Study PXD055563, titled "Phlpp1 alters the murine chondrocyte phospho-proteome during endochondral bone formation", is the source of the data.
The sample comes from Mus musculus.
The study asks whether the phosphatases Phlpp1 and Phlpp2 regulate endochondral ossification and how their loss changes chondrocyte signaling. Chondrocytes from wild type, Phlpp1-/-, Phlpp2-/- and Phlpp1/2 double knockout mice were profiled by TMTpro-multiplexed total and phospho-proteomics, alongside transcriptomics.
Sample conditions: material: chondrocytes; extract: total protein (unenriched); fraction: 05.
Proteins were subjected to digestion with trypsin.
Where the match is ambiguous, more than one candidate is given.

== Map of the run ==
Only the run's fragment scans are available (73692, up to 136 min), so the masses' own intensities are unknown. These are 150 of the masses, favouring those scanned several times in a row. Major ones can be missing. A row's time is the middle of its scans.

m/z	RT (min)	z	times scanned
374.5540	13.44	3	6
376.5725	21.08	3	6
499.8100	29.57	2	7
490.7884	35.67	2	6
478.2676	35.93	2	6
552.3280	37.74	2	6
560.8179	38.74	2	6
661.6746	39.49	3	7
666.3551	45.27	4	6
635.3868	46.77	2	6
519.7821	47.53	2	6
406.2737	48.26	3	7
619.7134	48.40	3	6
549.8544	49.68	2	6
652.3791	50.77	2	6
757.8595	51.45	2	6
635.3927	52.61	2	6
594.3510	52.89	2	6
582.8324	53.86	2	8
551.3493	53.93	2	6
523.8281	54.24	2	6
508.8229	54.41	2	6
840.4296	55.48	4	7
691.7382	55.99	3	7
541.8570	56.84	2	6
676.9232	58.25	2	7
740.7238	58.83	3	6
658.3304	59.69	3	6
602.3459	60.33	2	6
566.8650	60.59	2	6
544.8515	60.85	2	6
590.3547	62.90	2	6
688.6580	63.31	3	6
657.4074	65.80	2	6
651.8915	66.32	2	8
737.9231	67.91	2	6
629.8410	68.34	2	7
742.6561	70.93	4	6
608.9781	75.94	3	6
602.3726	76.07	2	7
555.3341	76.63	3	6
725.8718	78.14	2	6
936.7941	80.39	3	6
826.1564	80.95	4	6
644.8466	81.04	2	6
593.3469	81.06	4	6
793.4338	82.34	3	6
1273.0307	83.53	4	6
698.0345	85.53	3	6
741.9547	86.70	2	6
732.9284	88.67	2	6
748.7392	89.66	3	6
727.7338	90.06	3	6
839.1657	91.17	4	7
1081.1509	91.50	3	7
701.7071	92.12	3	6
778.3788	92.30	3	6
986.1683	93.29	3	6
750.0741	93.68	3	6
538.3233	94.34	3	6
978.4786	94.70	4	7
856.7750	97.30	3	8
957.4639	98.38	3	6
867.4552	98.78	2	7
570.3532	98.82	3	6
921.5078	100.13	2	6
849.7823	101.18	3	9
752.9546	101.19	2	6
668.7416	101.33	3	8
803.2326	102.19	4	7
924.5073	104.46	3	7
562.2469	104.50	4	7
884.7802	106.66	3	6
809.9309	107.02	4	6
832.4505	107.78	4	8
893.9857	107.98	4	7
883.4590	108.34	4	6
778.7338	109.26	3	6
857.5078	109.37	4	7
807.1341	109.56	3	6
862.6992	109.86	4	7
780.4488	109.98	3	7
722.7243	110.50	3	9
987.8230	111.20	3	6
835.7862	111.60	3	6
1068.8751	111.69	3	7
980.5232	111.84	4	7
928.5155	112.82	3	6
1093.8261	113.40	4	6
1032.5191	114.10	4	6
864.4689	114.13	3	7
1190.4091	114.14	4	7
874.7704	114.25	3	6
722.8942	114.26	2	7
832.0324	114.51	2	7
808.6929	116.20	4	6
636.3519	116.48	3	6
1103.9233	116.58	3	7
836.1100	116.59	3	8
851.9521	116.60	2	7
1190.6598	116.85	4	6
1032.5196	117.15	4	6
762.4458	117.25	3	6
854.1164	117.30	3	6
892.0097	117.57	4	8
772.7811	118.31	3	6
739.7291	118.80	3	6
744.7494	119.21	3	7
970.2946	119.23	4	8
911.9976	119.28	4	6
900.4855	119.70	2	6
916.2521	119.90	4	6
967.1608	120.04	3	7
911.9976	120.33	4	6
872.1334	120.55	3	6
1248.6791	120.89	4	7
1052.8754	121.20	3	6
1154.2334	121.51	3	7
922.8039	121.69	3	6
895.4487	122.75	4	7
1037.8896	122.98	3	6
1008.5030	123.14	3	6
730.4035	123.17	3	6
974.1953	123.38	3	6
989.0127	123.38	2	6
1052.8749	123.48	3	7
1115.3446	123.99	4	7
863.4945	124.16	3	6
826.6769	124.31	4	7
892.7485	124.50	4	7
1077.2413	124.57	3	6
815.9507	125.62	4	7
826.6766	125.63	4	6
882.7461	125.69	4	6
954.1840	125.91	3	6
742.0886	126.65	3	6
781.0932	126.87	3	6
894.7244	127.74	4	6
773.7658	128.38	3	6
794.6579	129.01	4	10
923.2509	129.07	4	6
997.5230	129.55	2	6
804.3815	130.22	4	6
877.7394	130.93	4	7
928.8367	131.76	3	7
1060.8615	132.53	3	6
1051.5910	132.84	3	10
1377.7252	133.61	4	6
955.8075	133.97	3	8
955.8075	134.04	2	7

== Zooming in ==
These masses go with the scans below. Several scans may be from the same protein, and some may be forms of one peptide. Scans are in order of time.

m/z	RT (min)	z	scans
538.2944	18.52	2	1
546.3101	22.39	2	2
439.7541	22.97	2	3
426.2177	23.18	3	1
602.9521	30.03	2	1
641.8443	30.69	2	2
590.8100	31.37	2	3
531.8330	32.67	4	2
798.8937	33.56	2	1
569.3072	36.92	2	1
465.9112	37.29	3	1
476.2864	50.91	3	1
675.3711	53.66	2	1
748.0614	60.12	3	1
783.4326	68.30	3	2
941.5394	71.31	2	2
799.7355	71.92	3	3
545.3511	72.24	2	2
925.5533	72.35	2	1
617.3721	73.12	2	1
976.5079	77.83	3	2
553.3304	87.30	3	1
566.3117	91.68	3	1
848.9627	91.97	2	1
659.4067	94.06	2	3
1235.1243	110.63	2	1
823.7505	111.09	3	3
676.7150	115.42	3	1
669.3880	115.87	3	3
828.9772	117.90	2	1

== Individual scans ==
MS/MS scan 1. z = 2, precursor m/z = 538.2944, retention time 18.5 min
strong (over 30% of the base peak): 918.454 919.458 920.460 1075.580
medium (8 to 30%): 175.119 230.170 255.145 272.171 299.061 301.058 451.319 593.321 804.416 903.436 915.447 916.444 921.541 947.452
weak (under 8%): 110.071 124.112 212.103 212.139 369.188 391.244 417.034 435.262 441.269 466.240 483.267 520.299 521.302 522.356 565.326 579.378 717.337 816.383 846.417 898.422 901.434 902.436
Possible sequences:
1. [TMTpro]-GSGSPNPR (90%)
Ion assignments: {"y1": 175.119, "y2-NH3": 255.145, "y2": 272.171, "y3-NH3": 369.188, "y4-NH3": 466.240, "y4": 483.267, "a4": 565.326, "b4": 593.321, "b6": 804.416, "precursor": 1075.580}

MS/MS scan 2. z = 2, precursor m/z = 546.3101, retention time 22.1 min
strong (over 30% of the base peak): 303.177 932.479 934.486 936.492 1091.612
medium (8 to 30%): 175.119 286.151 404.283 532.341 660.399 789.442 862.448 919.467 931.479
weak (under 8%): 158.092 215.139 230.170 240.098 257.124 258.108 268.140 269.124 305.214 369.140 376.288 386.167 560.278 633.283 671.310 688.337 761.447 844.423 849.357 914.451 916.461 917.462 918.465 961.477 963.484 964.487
Possible sequences:
1. [TMTpro]-VQADAQR (90%)
Ion assignments: {"y1-NH3": 158.092, "y1": 175.119, "ADA internal": 258.108, "y2-NH3": 286.151, "y2": 303.177, "whole tag": 305.214, "a1": 376.288, "QADA internal": 386.167, "b1": 404.283, "b2": 532.341, "y5": 560.278, "y6-NH3": 671.310, "y6": 688.337, "a5": 761.447, "b5": 789.442, "precursor": 1091.612}

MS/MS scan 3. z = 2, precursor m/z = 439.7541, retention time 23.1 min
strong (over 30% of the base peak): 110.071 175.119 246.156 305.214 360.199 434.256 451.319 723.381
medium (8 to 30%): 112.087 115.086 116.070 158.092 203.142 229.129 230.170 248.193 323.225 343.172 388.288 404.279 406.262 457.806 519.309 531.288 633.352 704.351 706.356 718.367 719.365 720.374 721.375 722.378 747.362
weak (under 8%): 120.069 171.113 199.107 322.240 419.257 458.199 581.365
Possible sequences: not identified

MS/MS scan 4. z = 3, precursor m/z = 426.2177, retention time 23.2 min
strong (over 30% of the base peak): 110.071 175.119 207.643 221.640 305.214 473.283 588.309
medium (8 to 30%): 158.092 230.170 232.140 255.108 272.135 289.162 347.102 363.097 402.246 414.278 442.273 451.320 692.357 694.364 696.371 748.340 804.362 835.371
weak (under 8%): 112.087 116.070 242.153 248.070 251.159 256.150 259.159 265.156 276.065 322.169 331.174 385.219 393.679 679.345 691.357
Possible sequences:
1. [TMTpro]-HSC[Carbamidomethyl]DALNR (99%)
Ion assignments: {"immonium H": 110.071, "immonium R-NH3": 112.087, "y1-NH3": 158.092, "y1": 175.119, "b1++": 221.640, "SC[Carbamidomethyl] internal": 248.070, "b2-H2O++": 256.150, "b2++": 265.156, "y2-NH3": 272.135, "C[Carbamidomethyl]D internal": 276.065, "y2": 289.162, "whole tag": 305.214, "C[Carbamidomethyl]DA internal": 347.102, "SC[Carbamidomethyl]D internal": 363.097, "y3-NH3": 385.219, "b4-H2O++": 393.679, "y3": 402.246, "a1": 414.278, "b1": 442.273, "y4": 473.283, "y5": 588.309, "y6": 748.340, "b4": 804.362, "y7": 835.371}

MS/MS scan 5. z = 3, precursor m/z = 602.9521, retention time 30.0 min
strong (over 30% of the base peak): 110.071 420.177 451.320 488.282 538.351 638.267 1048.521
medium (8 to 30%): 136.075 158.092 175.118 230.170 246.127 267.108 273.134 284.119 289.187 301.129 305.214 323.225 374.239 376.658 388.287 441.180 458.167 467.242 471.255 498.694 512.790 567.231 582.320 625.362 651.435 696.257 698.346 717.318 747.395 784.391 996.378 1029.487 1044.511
Possible sequences:
1. HYHEANEDC[Carbamidomethyl]ISK[TMTpro] (99%)
Ion assignments: {"immonium H": 110.071, "immonium Y": 136.075, "HE internal": 267.108, "a2": 273.134, "b4++": 284.119, "b2": 301.129, "whole tag": 305.214, "b6++": 376.658, "b3-H2O": 420.177, "b7++": 441.180, "y1": 451.320, "b8++": 498.694, "y2": 538.351, "b4": 567.231, "b5": 638.267, "y3": 651.435, "b8": 996.378}

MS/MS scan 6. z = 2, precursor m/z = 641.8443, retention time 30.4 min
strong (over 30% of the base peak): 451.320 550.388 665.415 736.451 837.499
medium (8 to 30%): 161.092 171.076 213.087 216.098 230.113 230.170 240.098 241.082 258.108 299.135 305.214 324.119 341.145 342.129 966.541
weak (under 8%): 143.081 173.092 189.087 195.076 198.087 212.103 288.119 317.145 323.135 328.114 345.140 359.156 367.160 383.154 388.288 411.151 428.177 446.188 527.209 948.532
Possible sequences:
1. TSQETADVK[TMTpro] (99%)
Ion assignments: {"a2": 161.092, "b2-H2O": 171.076, "TA internal": 173.092, "b2": 189.087, "SQ-H2O internal": 198.087, "SQ internal": 216.098, "QE-CO internal": 230.113, "QE-H2O internal": 240.098, "QE internal": 258.108, "TAD internal": 288.119, "b3-H2O": 299.135, "whole tag": 305.214, "b3": 317.145, "QET-H2O internal": 341.145, "SQE internal": 345.140, "QET internal": 359.156, "b4-H2O": 428.177, "b4": 446.188, "y1": 451.320, "y2": 550.388, "y3": 665.415, "y4": 736.451, "y5": 837.499, "y6-H2O": 948.532, "y6": 966.541}

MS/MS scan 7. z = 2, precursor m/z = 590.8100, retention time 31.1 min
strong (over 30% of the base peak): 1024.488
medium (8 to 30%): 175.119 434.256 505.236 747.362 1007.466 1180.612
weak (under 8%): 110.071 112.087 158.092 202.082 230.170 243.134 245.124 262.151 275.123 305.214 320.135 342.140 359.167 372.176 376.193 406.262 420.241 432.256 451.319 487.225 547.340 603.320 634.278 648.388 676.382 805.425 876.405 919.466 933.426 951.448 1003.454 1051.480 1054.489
Possible sequences:
1. [TMTpro]-EIEENSR (99%)
Ion assignments: {"immonium R-NH3": 112.087, "y1-NH3": 158.092, "y1": 175.119, "y2-NH3": 245.124, "y2": 262.151, "whole tag": 305.214, "y3-NH3": 359.167, "IEE internal": 372.176, "y3": 376.193, "a1": 406.262, "b1": 434.256, "y4-H2O": 487.225, "y4": 505.236, "b2": 547.340, "y5": 634.278, "a3": 648.388, "b3": 676.382, "y6": 747.362, "b4": 805.425, "b5": 919.466, "precursor": 1180.612}

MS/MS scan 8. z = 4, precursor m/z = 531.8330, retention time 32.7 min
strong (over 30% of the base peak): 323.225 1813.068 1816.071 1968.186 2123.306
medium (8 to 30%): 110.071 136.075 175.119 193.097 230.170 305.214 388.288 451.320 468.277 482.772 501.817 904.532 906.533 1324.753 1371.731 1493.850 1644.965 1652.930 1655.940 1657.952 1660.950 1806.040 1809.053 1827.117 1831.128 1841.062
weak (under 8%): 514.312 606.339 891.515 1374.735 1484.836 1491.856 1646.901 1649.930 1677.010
Possible sequences: no confident match

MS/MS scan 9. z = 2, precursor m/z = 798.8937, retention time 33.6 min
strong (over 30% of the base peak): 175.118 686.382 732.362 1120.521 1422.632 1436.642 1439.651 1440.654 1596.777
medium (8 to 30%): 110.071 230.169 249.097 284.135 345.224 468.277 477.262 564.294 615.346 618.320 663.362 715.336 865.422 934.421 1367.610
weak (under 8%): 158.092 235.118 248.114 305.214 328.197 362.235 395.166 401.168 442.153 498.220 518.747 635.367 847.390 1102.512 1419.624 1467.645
Possible sequences:
1. [TMTpro]-GDSVSDNGSEAVR (99%)
Ion assignments: {"y1-NH3": 158.092, "y1": 175.118, "whole tag": 305.214, "y3-NH3": 328.197, "y3": 345.224, "b1": 362.235, "b2": 477.262, "b3": 564.294, "y6": 618.320, "a4": 635.367, "b4": 663.362, "y7-NH3": 715.336, "y7": 732.362, "y8": 847.390, "b6": 865.422, "y9": 934.421, "y11-H2O": 1102.512, "y11": 1120.521, "precursor": 1596.777}

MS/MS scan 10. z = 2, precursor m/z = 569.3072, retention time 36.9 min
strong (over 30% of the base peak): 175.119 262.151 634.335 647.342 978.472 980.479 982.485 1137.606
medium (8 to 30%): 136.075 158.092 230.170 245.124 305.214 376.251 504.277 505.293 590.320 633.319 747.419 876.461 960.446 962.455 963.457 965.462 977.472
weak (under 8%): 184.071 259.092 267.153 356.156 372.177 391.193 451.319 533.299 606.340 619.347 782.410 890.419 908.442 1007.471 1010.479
Possible sequences:
1. [TMTpro]-AEEIESR (95%)
Ion assignments: {"y1-NH3": 158.092, "y1": 175.119, "y2-NH3": 245.124, "y2": 262.151, "whole tag": 305.214, "EEI internal": 372.177, "b1": 376.251, "y3": 391.193, "y4": 504.277, "b2": 505.293, "a3": 606.340, "y5": 633.319, "b3": 634.335, "b4": 747.419, "b5": 876.461, "precursor": 1137.606}

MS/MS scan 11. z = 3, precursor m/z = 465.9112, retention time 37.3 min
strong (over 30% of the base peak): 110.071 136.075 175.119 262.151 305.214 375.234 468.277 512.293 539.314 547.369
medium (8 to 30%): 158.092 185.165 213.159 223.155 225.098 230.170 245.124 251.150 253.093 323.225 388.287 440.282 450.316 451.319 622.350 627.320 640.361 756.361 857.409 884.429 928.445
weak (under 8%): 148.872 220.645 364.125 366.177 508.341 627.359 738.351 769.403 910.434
Possible sequences:
1. [TMTpro]-YATEDHLSR (99%)
Ion assignments: {"immonium H": 110.071, "immonium Y": 136.075, "y1-NH3": 158.092, "y1": 175.119, "HL-CO internal": 223.155, "DH-CO internal": 225.098, "y2-NH3": 245.124, "HL internal": 251.150, "DH internal": 253.093, "y2": 262.151, "whole tag": 305.214, "DHL internal": 366.177, "y3": 375.234, "a1": 440.282, "b1": 468.277, "y4": 512.293, "b2": 539.314, "b3-H2O": 622.350, "y5": 627.320, "b3": 640.361, "y6-H2O": 738.351, "y6": 756.361, "b4": 769.403, "y7": 857.409, "b5": 884.429, "y8-H2O": 910.434, "y8": 928.445}

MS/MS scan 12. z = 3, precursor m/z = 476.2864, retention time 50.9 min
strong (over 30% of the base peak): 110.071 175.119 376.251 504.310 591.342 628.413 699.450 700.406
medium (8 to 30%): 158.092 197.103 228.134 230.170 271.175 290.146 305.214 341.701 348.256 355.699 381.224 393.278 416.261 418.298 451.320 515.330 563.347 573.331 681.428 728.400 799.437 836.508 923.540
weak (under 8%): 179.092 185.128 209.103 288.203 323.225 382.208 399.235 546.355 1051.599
Possible sequences:
1. [TMTpro]-AQSHALVQLR (99%)
Ion assignments: {"immonium H": 110.071, "y1-NH3": 158.092, "y1": 175.119, "AL internal": 185.128, "HA internal": 209.103, "VQ internal": 228.134, "y2-NH3": 271.175, "y2": 288.203, "whole tag": 305.214, "a1": 348.256, "b4-H2O++": 355.699, "b1": 376.251, "y3-NH3": 399.235, "y3": 416.261, "b2": 504.310, "y4": 515.330, "a3": 563.347, "b3-H2O": 573.331, "b3": 591.342, "y5": 628.413, "y6": 699.450, "a4": 700.406, "b4": 728.400, "b5": 799.437, "y7": 836.508, "y8": 923.540, "y9": 1051.599}

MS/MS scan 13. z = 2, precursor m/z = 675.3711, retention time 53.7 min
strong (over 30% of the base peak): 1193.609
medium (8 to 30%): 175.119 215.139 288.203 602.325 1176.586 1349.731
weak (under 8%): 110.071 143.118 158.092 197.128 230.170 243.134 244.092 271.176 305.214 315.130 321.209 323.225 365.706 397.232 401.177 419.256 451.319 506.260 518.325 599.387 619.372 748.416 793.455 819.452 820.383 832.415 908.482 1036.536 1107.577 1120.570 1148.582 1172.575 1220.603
Possible sequences:
1. [TMTpro]-GGVTEALNER (99%)
Ion assignments: {"y1-NH3": 158.092, "y1": 175.119, "whole tag": 305.214, "y3-NH3": 401.177, "b2": 419.256, "b3": 518.325, "y5": 602.325, "b4": 619.372, "b5": 748.416, "b6": 819.452, "y7": 832.415, "precursor": 1349.731}

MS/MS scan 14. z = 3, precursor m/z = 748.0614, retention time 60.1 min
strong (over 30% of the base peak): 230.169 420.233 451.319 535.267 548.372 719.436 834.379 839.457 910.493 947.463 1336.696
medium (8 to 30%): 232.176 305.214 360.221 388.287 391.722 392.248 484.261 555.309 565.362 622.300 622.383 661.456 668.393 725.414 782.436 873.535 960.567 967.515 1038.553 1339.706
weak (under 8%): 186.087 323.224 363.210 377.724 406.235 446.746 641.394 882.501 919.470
Possible sequences:
1. [TMTpro]-SYLGGGAGAAGGGGADPGNK[TMTpro] (99%)
Ion assignments: {"GGA internal": 186.087, "whole tag": 305.214, "y4++": 360.221, "b1": 392.248, "y1": 451.319, "b2": 555.309, "y2": 565.362, "y3": 622.383, "b3": 668.393, "y4": 719.436, "b4": 725.414, "b5": 782.436, "b6": 839.457, "a7": 882.501, "b7": 910.493, "b8": 967.515, "b9": 1038.553}
Probable co-eluting peptide: [TMTpro]-DDSPDLPK[TMTpro] (2+, m/z 747.92): b2 535.267, y2 548.372, b3 622.300, y3 661.456, b5 834.379, y5 873.535, b6 947.463, y6 960.567

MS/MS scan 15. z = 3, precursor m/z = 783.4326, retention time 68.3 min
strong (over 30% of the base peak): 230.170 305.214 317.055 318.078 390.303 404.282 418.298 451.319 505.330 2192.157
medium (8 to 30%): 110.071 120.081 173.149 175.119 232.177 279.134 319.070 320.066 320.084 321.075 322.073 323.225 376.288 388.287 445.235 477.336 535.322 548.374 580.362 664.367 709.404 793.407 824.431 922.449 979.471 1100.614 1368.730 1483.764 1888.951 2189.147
Possible sequences:
1. [TMTpro]-VMEEEGLK[TMTpro]DEEK[TMTpro] (99%)
Ion assignments: {"whole tag": 305.214, "a1": 376.288, "b1": 404.282, "y1": 451.319, "b2": 535.322, "y2": 580.362, "b3": 664.367, "y3": 709.404, "b4": 793.407, "y4": 824.431, "b5": 922.449, "b6": 979.471}

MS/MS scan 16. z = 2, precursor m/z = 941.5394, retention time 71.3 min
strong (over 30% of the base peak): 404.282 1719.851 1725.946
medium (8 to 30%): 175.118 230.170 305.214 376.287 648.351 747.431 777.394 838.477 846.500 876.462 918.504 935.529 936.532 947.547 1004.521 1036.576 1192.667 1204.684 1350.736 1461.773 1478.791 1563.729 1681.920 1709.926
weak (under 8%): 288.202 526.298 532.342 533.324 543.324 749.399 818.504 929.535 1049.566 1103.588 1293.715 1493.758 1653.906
Possible sequences:
1. [TMTpro]-VQGTGVTPPPTPLGTR (99%)
Ion assignments: {"y1": 175.118, "whole tag": 305.214, "a1": 376.287, "b1": 404.282, "y5-NH3": 526.298, "b2": 532.342, "y5": 543.324, "b5": 747.431, "a6": 818.504, "y8": 838.477, "b6": 846.500, "y9-NH3": 918.504, "b7-H2O": 929.535, "y9": 935.529, "b7": 947.547, "y10": 1036.576, "y12": 1192.667, "y13": 1293.715, "y14": 1350.736, "y15-NH3": 1461.773, "y15": 1478.791}
Probable co-eluting peptide: [TMTpro]-VEDEVQVPEC[Carbamidomethyl]EPEK[TMTpro]EEIR (3+, m/z 941.48): y2 288.202, b2 533.324, b3 648.351, b4 777.394, b5 876.462, b6 1004.521, b7 1103.588, y7 1204.684, y9 1493.758, y11 1719.851

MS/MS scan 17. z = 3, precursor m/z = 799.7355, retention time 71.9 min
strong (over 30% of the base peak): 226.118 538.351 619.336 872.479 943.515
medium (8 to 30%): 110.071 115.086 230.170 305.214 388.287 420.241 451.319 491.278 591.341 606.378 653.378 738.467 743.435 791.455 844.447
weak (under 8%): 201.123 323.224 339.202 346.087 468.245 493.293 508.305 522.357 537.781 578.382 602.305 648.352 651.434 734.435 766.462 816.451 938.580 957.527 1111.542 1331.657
Possible sequences:
1. [TMTpro]-DAQPQLEEADDDLDSK[TMTpro] (99%)
Ion assignments: {"QP internal": 226.118, "whole tag": 305.214, "PQL internal": 339.202, "DDD internal": 346.087, "b1": 420.241, "y1": 451.319, "PQLE internal": 468.245, "b2": 491.278, "y2": 538.351, "a3": 591.341, "b3-NH3": 602.305, "b3": 619.336, "y3": 653.378, "y4": 766.462, "a5": 816.451, "b5": 844.447, "b6": 957.527, "y7": 1111.542}

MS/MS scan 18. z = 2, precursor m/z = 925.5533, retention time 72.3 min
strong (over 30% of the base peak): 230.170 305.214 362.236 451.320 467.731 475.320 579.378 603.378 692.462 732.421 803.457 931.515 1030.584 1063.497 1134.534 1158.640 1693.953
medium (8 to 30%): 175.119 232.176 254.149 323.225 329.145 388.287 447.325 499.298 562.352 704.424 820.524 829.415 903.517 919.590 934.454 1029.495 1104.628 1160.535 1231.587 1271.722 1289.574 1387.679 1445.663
Possible sequences:
1. [TMTpro]-GIQEAQVQLQK[TMTpro] (99%)
Ion assignments: {"whole tag": 305.214, "QEA internal": 329.145, "b1": 362.236, "a2": 447.325, "y1": 451.320, "b2": 475.320, "y2-NH3": 562.352, "y2": 579.378, "b3": 603.378, "y3": 692.462, "a4": 704.424, "b4": 732.421, "b5": 803.457, "y4": 820.524, "a6": 903.517, "y5": 919.590, "b6": 931.515, "b7": 1030.584, "b8": 1158.640, "b9": 1271.722}

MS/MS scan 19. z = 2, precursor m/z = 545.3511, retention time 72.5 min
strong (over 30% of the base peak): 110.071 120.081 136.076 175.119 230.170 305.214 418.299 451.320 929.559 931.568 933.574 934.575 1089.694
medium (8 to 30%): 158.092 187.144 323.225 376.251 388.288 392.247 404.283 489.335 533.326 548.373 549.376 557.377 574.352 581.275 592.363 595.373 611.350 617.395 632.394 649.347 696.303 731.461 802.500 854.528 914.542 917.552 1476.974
Possible sequences:
1. [TMTpro]-IDVVLAR (45%)
2. [TMTpro]-IDGVLIR (10%)
More than one sequence is compatible with the scan.
Ion assignments, taking the likeliest candidate: {"y1-NH3": 158.092, "y1": 175.119, "whole tag": 305.214, "b1": 418.299, "b2": 533.326, "y5": 557.377, "b3": 632.394, "b4": 731.461, "precursor": 1089.694}

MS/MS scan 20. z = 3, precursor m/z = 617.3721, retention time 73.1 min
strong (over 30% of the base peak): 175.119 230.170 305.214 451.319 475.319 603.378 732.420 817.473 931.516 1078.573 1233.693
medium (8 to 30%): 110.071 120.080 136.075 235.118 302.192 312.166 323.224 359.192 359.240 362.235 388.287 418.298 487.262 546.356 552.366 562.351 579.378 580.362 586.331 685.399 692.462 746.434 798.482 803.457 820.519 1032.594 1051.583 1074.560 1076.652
The same neutral mass as scan 18, in a different charge state. Recurring here: scan 18's b3, b4, b5, b6, y1, y2, y3 and y4.
Possible sequences:
1. [TMTpro]-GIQEAQVQLQK[TMTpro] (99%)
Ion assignments: {"whole tag": 305.214, "b1": 362.235, "y1": 451.319, "b2": 475.319, "y2-NH3": 562.351, "y2": 579.378, "b3": 603.378, "y3": 692.462, "b4": 732.420, "b5": 803.457, "y4": 820.519, "b6": 931.516}
Probable co-eluting peptide: [TMTpro]-LQAEAPHIVVGTPGR (3+, m/z 617.03): y1 175.119, y5 487.262, b2 546.356, y6 586.331, y7 685.399, b4 746.434, y8 798.482, b5 817.473, y10 1032.594, b7 1051.583

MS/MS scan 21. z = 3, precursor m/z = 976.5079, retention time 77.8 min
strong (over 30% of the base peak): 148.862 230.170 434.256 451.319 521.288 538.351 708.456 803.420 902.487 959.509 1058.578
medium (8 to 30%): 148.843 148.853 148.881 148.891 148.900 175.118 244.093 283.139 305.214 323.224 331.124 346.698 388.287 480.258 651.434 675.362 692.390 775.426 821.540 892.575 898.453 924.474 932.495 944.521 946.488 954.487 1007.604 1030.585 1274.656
Possible sequences:
1. [TMTpro]-ESPGQVGVSETENSSQDALGLSK[TMTpro] (99%)
Ion assignments: {"EN internal": 244.093, "PGQ internal": 283.139, "whole tag": 305.214, "ENS internal": 331.124, "b1": 434.256, "y1": 451.319, "b2": 521.288, "y2": 538.351, "y3": 651.434, "b4": 675.362, "y4": 708.456, "a5": 775.426, "b5": 803.420, "y5": 821.540, "y6": 892.575, "b6": 902.487, "b7": 959.509, "y7": 1007.604, "a8": 1030.585, "b8": 1058.578, "b10": 1274.656}

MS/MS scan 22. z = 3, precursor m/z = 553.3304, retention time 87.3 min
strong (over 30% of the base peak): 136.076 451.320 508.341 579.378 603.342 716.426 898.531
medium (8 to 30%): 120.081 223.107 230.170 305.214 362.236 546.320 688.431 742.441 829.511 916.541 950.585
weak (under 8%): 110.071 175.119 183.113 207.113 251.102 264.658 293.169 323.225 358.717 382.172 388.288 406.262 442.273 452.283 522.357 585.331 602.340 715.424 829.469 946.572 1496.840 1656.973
Possible sequences:
1. [TMTpro]-GPSGLLSYAGK[TMTpro] (99%)
Ion assignments: {"immonium Y": 136.076, "SY-CO internal": 223.107, "SY internal": 251.102, "whole tag": 305.214, "b1": 362.236, "y1": 451.320, "y2": 508.341, "b3": 546.320, "y3": 579.378, "b4-H2O": 585.331, "b4": 603.342, "a5": 688.431, "b5": 716.426, "y4": 742.441, "y5": 829.469, "b6": 829.511, "b7-H2O": 898.531, "b7": 916.541}

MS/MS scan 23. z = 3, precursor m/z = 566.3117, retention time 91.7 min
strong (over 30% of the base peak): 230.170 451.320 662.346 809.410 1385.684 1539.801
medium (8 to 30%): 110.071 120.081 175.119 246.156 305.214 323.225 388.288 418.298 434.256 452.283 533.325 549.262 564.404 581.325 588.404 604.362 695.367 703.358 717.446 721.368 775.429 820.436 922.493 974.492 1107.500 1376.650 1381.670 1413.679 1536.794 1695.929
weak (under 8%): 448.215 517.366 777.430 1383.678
Possible sequences:
1. [TMTpro]-EFNNLLITGTDR (99%)
Ion assignments: {"immonium F": 120.081, "y1": 175.119, "whole tag": 305.214, "b1": 434.256, "y4": 448.215, "y5": 549.262, "b2": 581.325, "y6": 662.346, "b3": 695.367, "y7": 775.429, "b4": 809.410, "b5": 922.493}

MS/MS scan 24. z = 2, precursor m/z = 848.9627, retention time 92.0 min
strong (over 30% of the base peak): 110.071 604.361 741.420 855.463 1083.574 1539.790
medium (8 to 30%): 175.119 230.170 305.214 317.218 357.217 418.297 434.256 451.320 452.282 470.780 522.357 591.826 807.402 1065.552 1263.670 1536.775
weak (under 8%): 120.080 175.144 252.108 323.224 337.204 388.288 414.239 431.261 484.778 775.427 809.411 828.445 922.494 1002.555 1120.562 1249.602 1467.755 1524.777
Same neutral mass as scan 23, in a different charge state and at about the same time. The peaks in common include that scan's b1, b4, b5, y1 and y7.
Possible sequences:
1. [TMTpro]-EFNNLLITGTDR (90%)
Ion assignments: {"immonium F": 120.080, "y1": 175.119, "whole tag": 305.214, "b1": 434.256, "y7": 775.427, "b4": 809.411, "b5": 922.494, "y9": 1002.555, "y11": 1263.670}

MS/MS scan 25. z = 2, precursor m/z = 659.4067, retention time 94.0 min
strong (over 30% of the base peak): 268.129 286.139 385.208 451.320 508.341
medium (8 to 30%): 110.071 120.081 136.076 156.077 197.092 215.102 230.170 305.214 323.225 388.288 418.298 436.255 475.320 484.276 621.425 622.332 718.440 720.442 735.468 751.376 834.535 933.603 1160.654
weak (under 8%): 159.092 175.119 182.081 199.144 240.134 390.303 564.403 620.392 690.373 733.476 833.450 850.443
Possible sequences:
1. [Acetyl]-ATAVVVNIGK[TMTpro] (99%)
Ion assignments: {"b2-H2O": 197.092, "VV internal": 199.144, "b2": 215.102, "b3-H2O": 268.129, "b3": 286.139, "whole tag": 305.214, "b4": 385.208, "y1": 451.320, "b5": 484.276, "y2": 508.341, "y3": 621.425, "y4-NH3": 718.440, "y4": 735.468, "y5": 834.535, "y6": 933.603}

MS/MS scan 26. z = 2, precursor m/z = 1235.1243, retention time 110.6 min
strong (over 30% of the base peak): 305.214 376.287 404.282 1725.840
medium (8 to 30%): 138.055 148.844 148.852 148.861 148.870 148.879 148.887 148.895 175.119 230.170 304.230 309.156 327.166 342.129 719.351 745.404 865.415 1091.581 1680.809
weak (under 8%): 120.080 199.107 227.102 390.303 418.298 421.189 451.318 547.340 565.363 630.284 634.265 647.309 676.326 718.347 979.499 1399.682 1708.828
Possible sequences:
1. [TMTpro]-VPEDPTQC[Carbamidomethyl]FLLFANQTER (90%)
Ion assignments: {"immonium F": 120.080, "y1": 175.119, "whole tag": 305.214, "PTQ-H2O internal": 309.156, "PTQ internal": 327.166, "PED internal": 342.129, "a1": 376.287, "b1": 404.282, "C[Carbamidomethyl]FL internal": 421.189, "y5-NH3": 630.284, "PTQC[Carbamidomethyl]F internal": 634.265, "y5": 647.309, "y6": 718.347, "b4": 745.404, "y7": 865.415, "y9": 1091.581}

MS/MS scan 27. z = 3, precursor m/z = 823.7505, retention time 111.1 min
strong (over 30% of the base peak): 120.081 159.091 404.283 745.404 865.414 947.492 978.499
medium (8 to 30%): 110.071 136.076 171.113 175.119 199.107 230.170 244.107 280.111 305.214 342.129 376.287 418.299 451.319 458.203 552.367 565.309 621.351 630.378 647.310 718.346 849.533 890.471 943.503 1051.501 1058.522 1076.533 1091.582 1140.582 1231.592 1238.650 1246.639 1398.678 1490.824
The same neutral mass as scan 26, at another charge and at about the same time. Recurring here: that scan's b1, b4, y1, y5, y6, y7 and y9.
Possible sequences:
1. [TMTpro]-VPEDPTQC[Carbamidomethyl]FLLFANQTER (99%)
Ion assignments: {"immonium F": 120.081, "PT-CO internal": 171.113, "y1": 175.119, "PT internal": 199.107, "whole tag": 305.214, "PED internal": 342.129, "a1": 376.287, "b1": 404.283, "b3": 630.378, "y5": 647.310, "y6": 718.346, "b4": 745.404, "y7": 865.414, "b6": 943.503, "y8": 978.499, "y9": 1091.582, "b8": 1231.592, "y10": 1238.650, "y11": 1398.678}

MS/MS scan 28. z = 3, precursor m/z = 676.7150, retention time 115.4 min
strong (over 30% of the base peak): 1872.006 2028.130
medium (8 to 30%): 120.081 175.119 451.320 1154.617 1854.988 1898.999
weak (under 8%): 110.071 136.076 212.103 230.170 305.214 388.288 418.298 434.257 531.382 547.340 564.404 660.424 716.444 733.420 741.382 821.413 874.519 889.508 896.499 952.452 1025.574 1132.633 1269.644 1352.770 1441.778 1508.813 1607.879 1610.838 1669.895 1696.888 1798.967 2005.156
Possible sequences:
1. [TMTpro]-ILVEDELSSPVVVFR + a sodium ion in place of a proton (+21.982 Da) (site open) (90%)
Ion assignments: {"immonium F": 120.081, "y1": 175.119, "whole tag": 305.214, "b1": 418.298, "b2": 531.382, "y6": 716.444, "b5": 874.519, "y10": 1154.617, "y11": 1269.644, "b11": 1508.813, "b12": 1607.879, "y14": 1610.838, "precursor": 2028.130}

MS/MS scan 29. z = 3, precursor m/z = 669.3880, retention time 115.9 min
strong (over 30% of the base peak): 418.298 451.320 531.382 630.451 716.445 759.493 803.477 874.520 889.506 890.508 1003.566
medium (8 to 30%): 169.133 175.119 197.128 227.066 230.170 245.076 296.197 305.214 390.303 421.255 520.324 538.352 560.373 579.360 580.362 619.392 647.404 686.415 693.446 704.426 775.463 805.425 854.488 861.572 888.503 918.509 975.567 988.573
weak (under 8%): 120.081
Compared with scan 28, the neutral mass is about 21.98 Da lighter. Shared peaks include that scan's b1, b2, b5, y1 and y6.
Possible sequences:
1. [TMTpro]-ILVEDELSSPVVVFR (99%)
Ion assignments: {"immonium F": 120.081, "PV-CO internal": 169.133, "y1": 175.119, "PV internal": 197.128, "ED-H2O internal": 227.066, "ED internal": 245.076, "PVV internal": 296.197, "whole tag": 305.214, "a1": 390.303, "b1": 418.298, "y3": 421.255, "y4": 520.324, "b2": 531.382, "y5": 619.392, "b3": 630.451, "y6": 716.445, "b4": 759.493, "y7": 803.477, "b5": 874.520, "y8": 890.508, "a6": 975.567, "b6": 1003.566}
Probable co-eluting peptide: [TMTpro]-AALSGANVLTLIEK[TMTpro] (3+, m/z 670.08): y1 451.320, b3 560.373, y2 580.362, b4 647.404, y3 693.446, b5 704.426, b6 775.463, b7 889.506, b8 988.573

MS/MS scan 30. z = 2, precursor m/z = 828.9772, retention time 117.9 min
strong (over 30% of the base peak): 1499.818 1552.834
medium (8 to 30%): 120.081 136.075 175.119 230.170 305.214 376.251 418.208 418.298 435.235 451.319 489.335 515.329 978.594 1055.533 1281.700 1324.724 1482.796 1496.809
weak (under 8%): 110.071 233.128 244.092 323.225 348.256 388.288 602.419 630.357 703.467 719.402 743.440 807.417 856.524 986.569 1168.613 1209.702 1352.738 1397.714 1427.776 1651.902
Possible sequences:
1. [TMTpro]-ALITFAGMIPYR (99%)
Ion assignments: {"immonium F": 120.081, "immonium Y": 136.075, "y1": 175.119, "whole tag": 305.214, "a1": 348.256, "b1": 376.251, "y3-NH3": 418.208, "y3": 435.235, "b2": 489.335, "b3": 602.419, "b4": 703.467, "y7": 807.417, "b7": 978.594, "y9": 1055.533, "y10": 1168.613, "y11": 1281.700}

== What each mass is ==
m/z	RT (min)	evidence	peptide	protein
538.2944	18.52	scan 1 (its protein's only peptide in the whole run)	[TMTpro]-GSGSPNPR	Mthfr (rests on one peptide)
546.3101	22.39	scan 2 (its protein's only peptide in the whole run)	[TMTpro]-VQADAQR	Lamb3 (rests on one peptide)
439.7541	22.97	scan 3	not assigned	-
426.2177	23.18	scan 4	[TMTpro]-HSC[Carbamidomethyl]DALNR	Pdxdc1
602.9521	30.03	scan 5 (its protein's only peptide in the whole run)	HYHEANEDC[Carbamidomethyl]ISK[TMTpro]	Clec3a (rests on one peptide)
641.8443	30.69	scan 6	TSQETADVK[TMTpro]	Nup93
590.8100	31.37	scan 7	[TMTpro]-EIEENSR	Pdxdc1
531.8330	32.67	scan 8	not assigned	-
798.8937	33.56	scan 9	[TMTpro]-GDSVSDNGSEAVR	Pdcd4
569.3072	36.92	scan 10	[TMTpro]-AEEIESR	Ppfia1
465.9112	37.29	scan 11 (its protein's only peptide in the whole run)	[TMTpro]-YATEDHLSR	Tm4sf1 (rests on one peptide)
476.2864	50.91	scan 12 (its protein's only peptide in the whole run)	[TMTpro]-AQSHALVQLR	Gpkow (rests on one peptide)
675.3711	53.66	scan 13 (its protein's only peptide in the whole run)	[TMTpro]-GGVTEALNER	Riok3 (rests on one peptide)
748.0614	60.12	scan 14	[TMTpro]-SYLGGGAGAAGGGGADPGNK[TMTpro]	Yy1
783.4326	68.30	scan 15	[TMTpro]-VMEEEGLK[TMTpro]DEEK[TMTpro]	Stk38
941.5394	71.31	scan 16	[TMTpro]-VQGTGVTPPPTPLGTR	Pdxdc1
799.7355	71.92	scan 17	[TMTpro]-DAQPQLEEADDDLDSK[TMTpro]	Arhgdib
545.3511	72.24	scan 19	[TMTpro]-IDVVLAR (only a guess)	-
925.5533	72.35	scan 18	[TMTpro]-GIQEAQVQLQK[TMTpro]	Pdxdc1
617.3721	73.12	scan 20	[TMTpro]-GIQEAQVQLQK[TMTpro]	Pdxdc1
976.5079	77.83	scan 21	[TMTpro]-ESPGQVGVSETENSSQDALGLSK[TMTpro]	Ppfia1
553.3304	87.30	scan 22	[TMTpro]-GPSGLLSYAGK[TMTpro]	Cyb5r1
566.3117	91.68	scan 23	[TMTpro]-EFNNLLITGTDR	Ppfia1
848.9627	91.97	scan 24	[TMTpro]-EFNNLLITGTDR	Ppfia1
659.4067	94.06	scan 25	[Acetyl]-ATAVVVNIGK[TMTpro]	Paics
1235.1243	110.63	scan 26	[TMTpro]-VPEDPTQC[Carbamidomethyl]FLLFANQTER	Cyb5r1
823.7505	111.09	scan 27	[TMTpro]-VPEDPTQC[Carbamidomethyl]FLLFANQTER	Cyb5r1
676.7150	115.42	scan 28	[TMTpro]-ILVEDELSSPVVVFR, carrying a sodium ion in place of a proton (+21.982 Da) at an undetermined site	Pdxdc1
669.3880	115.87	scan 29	[TMTpro]-ILVEDELSSPVVVFR	Pdxdc1
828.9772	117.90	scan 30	[TMTpro]-ALITFAGMIPYR	Nup93

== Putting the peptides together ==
- Scans 4, 7, 16, 18, 20, 28 and 29: 5 peptides of Pyridoxal-dependent decarboxylase domain-containing protein 1 (Pdxdc1, Q99K01). These scans cover residues 379-393, 423-430, 598-604, 616-626 and 681-696 of its 787 residues.
- Scans 6 and 30: 2 peptides of Nuclear pore complex protein Nup93 (Nup93, Q8BJ71). These scans cover residues 51-59 and 791-802 of its 819 residues.
- Scans 10, 21, 23 and 24: 3 peptides of Liprin-alpha 1 (Ppfia1, B8QI33). These scans cover residues 681-687, 859-881 and 1178-1189 of its 1267 residues.
- Scans 22, 26 and 27: 2 peptides of NADH-cytochrome b5 reductase 1 (Cyb5r1, Q9DB73). These scans cover residues 148-158 and 201-218 of its 305 residues.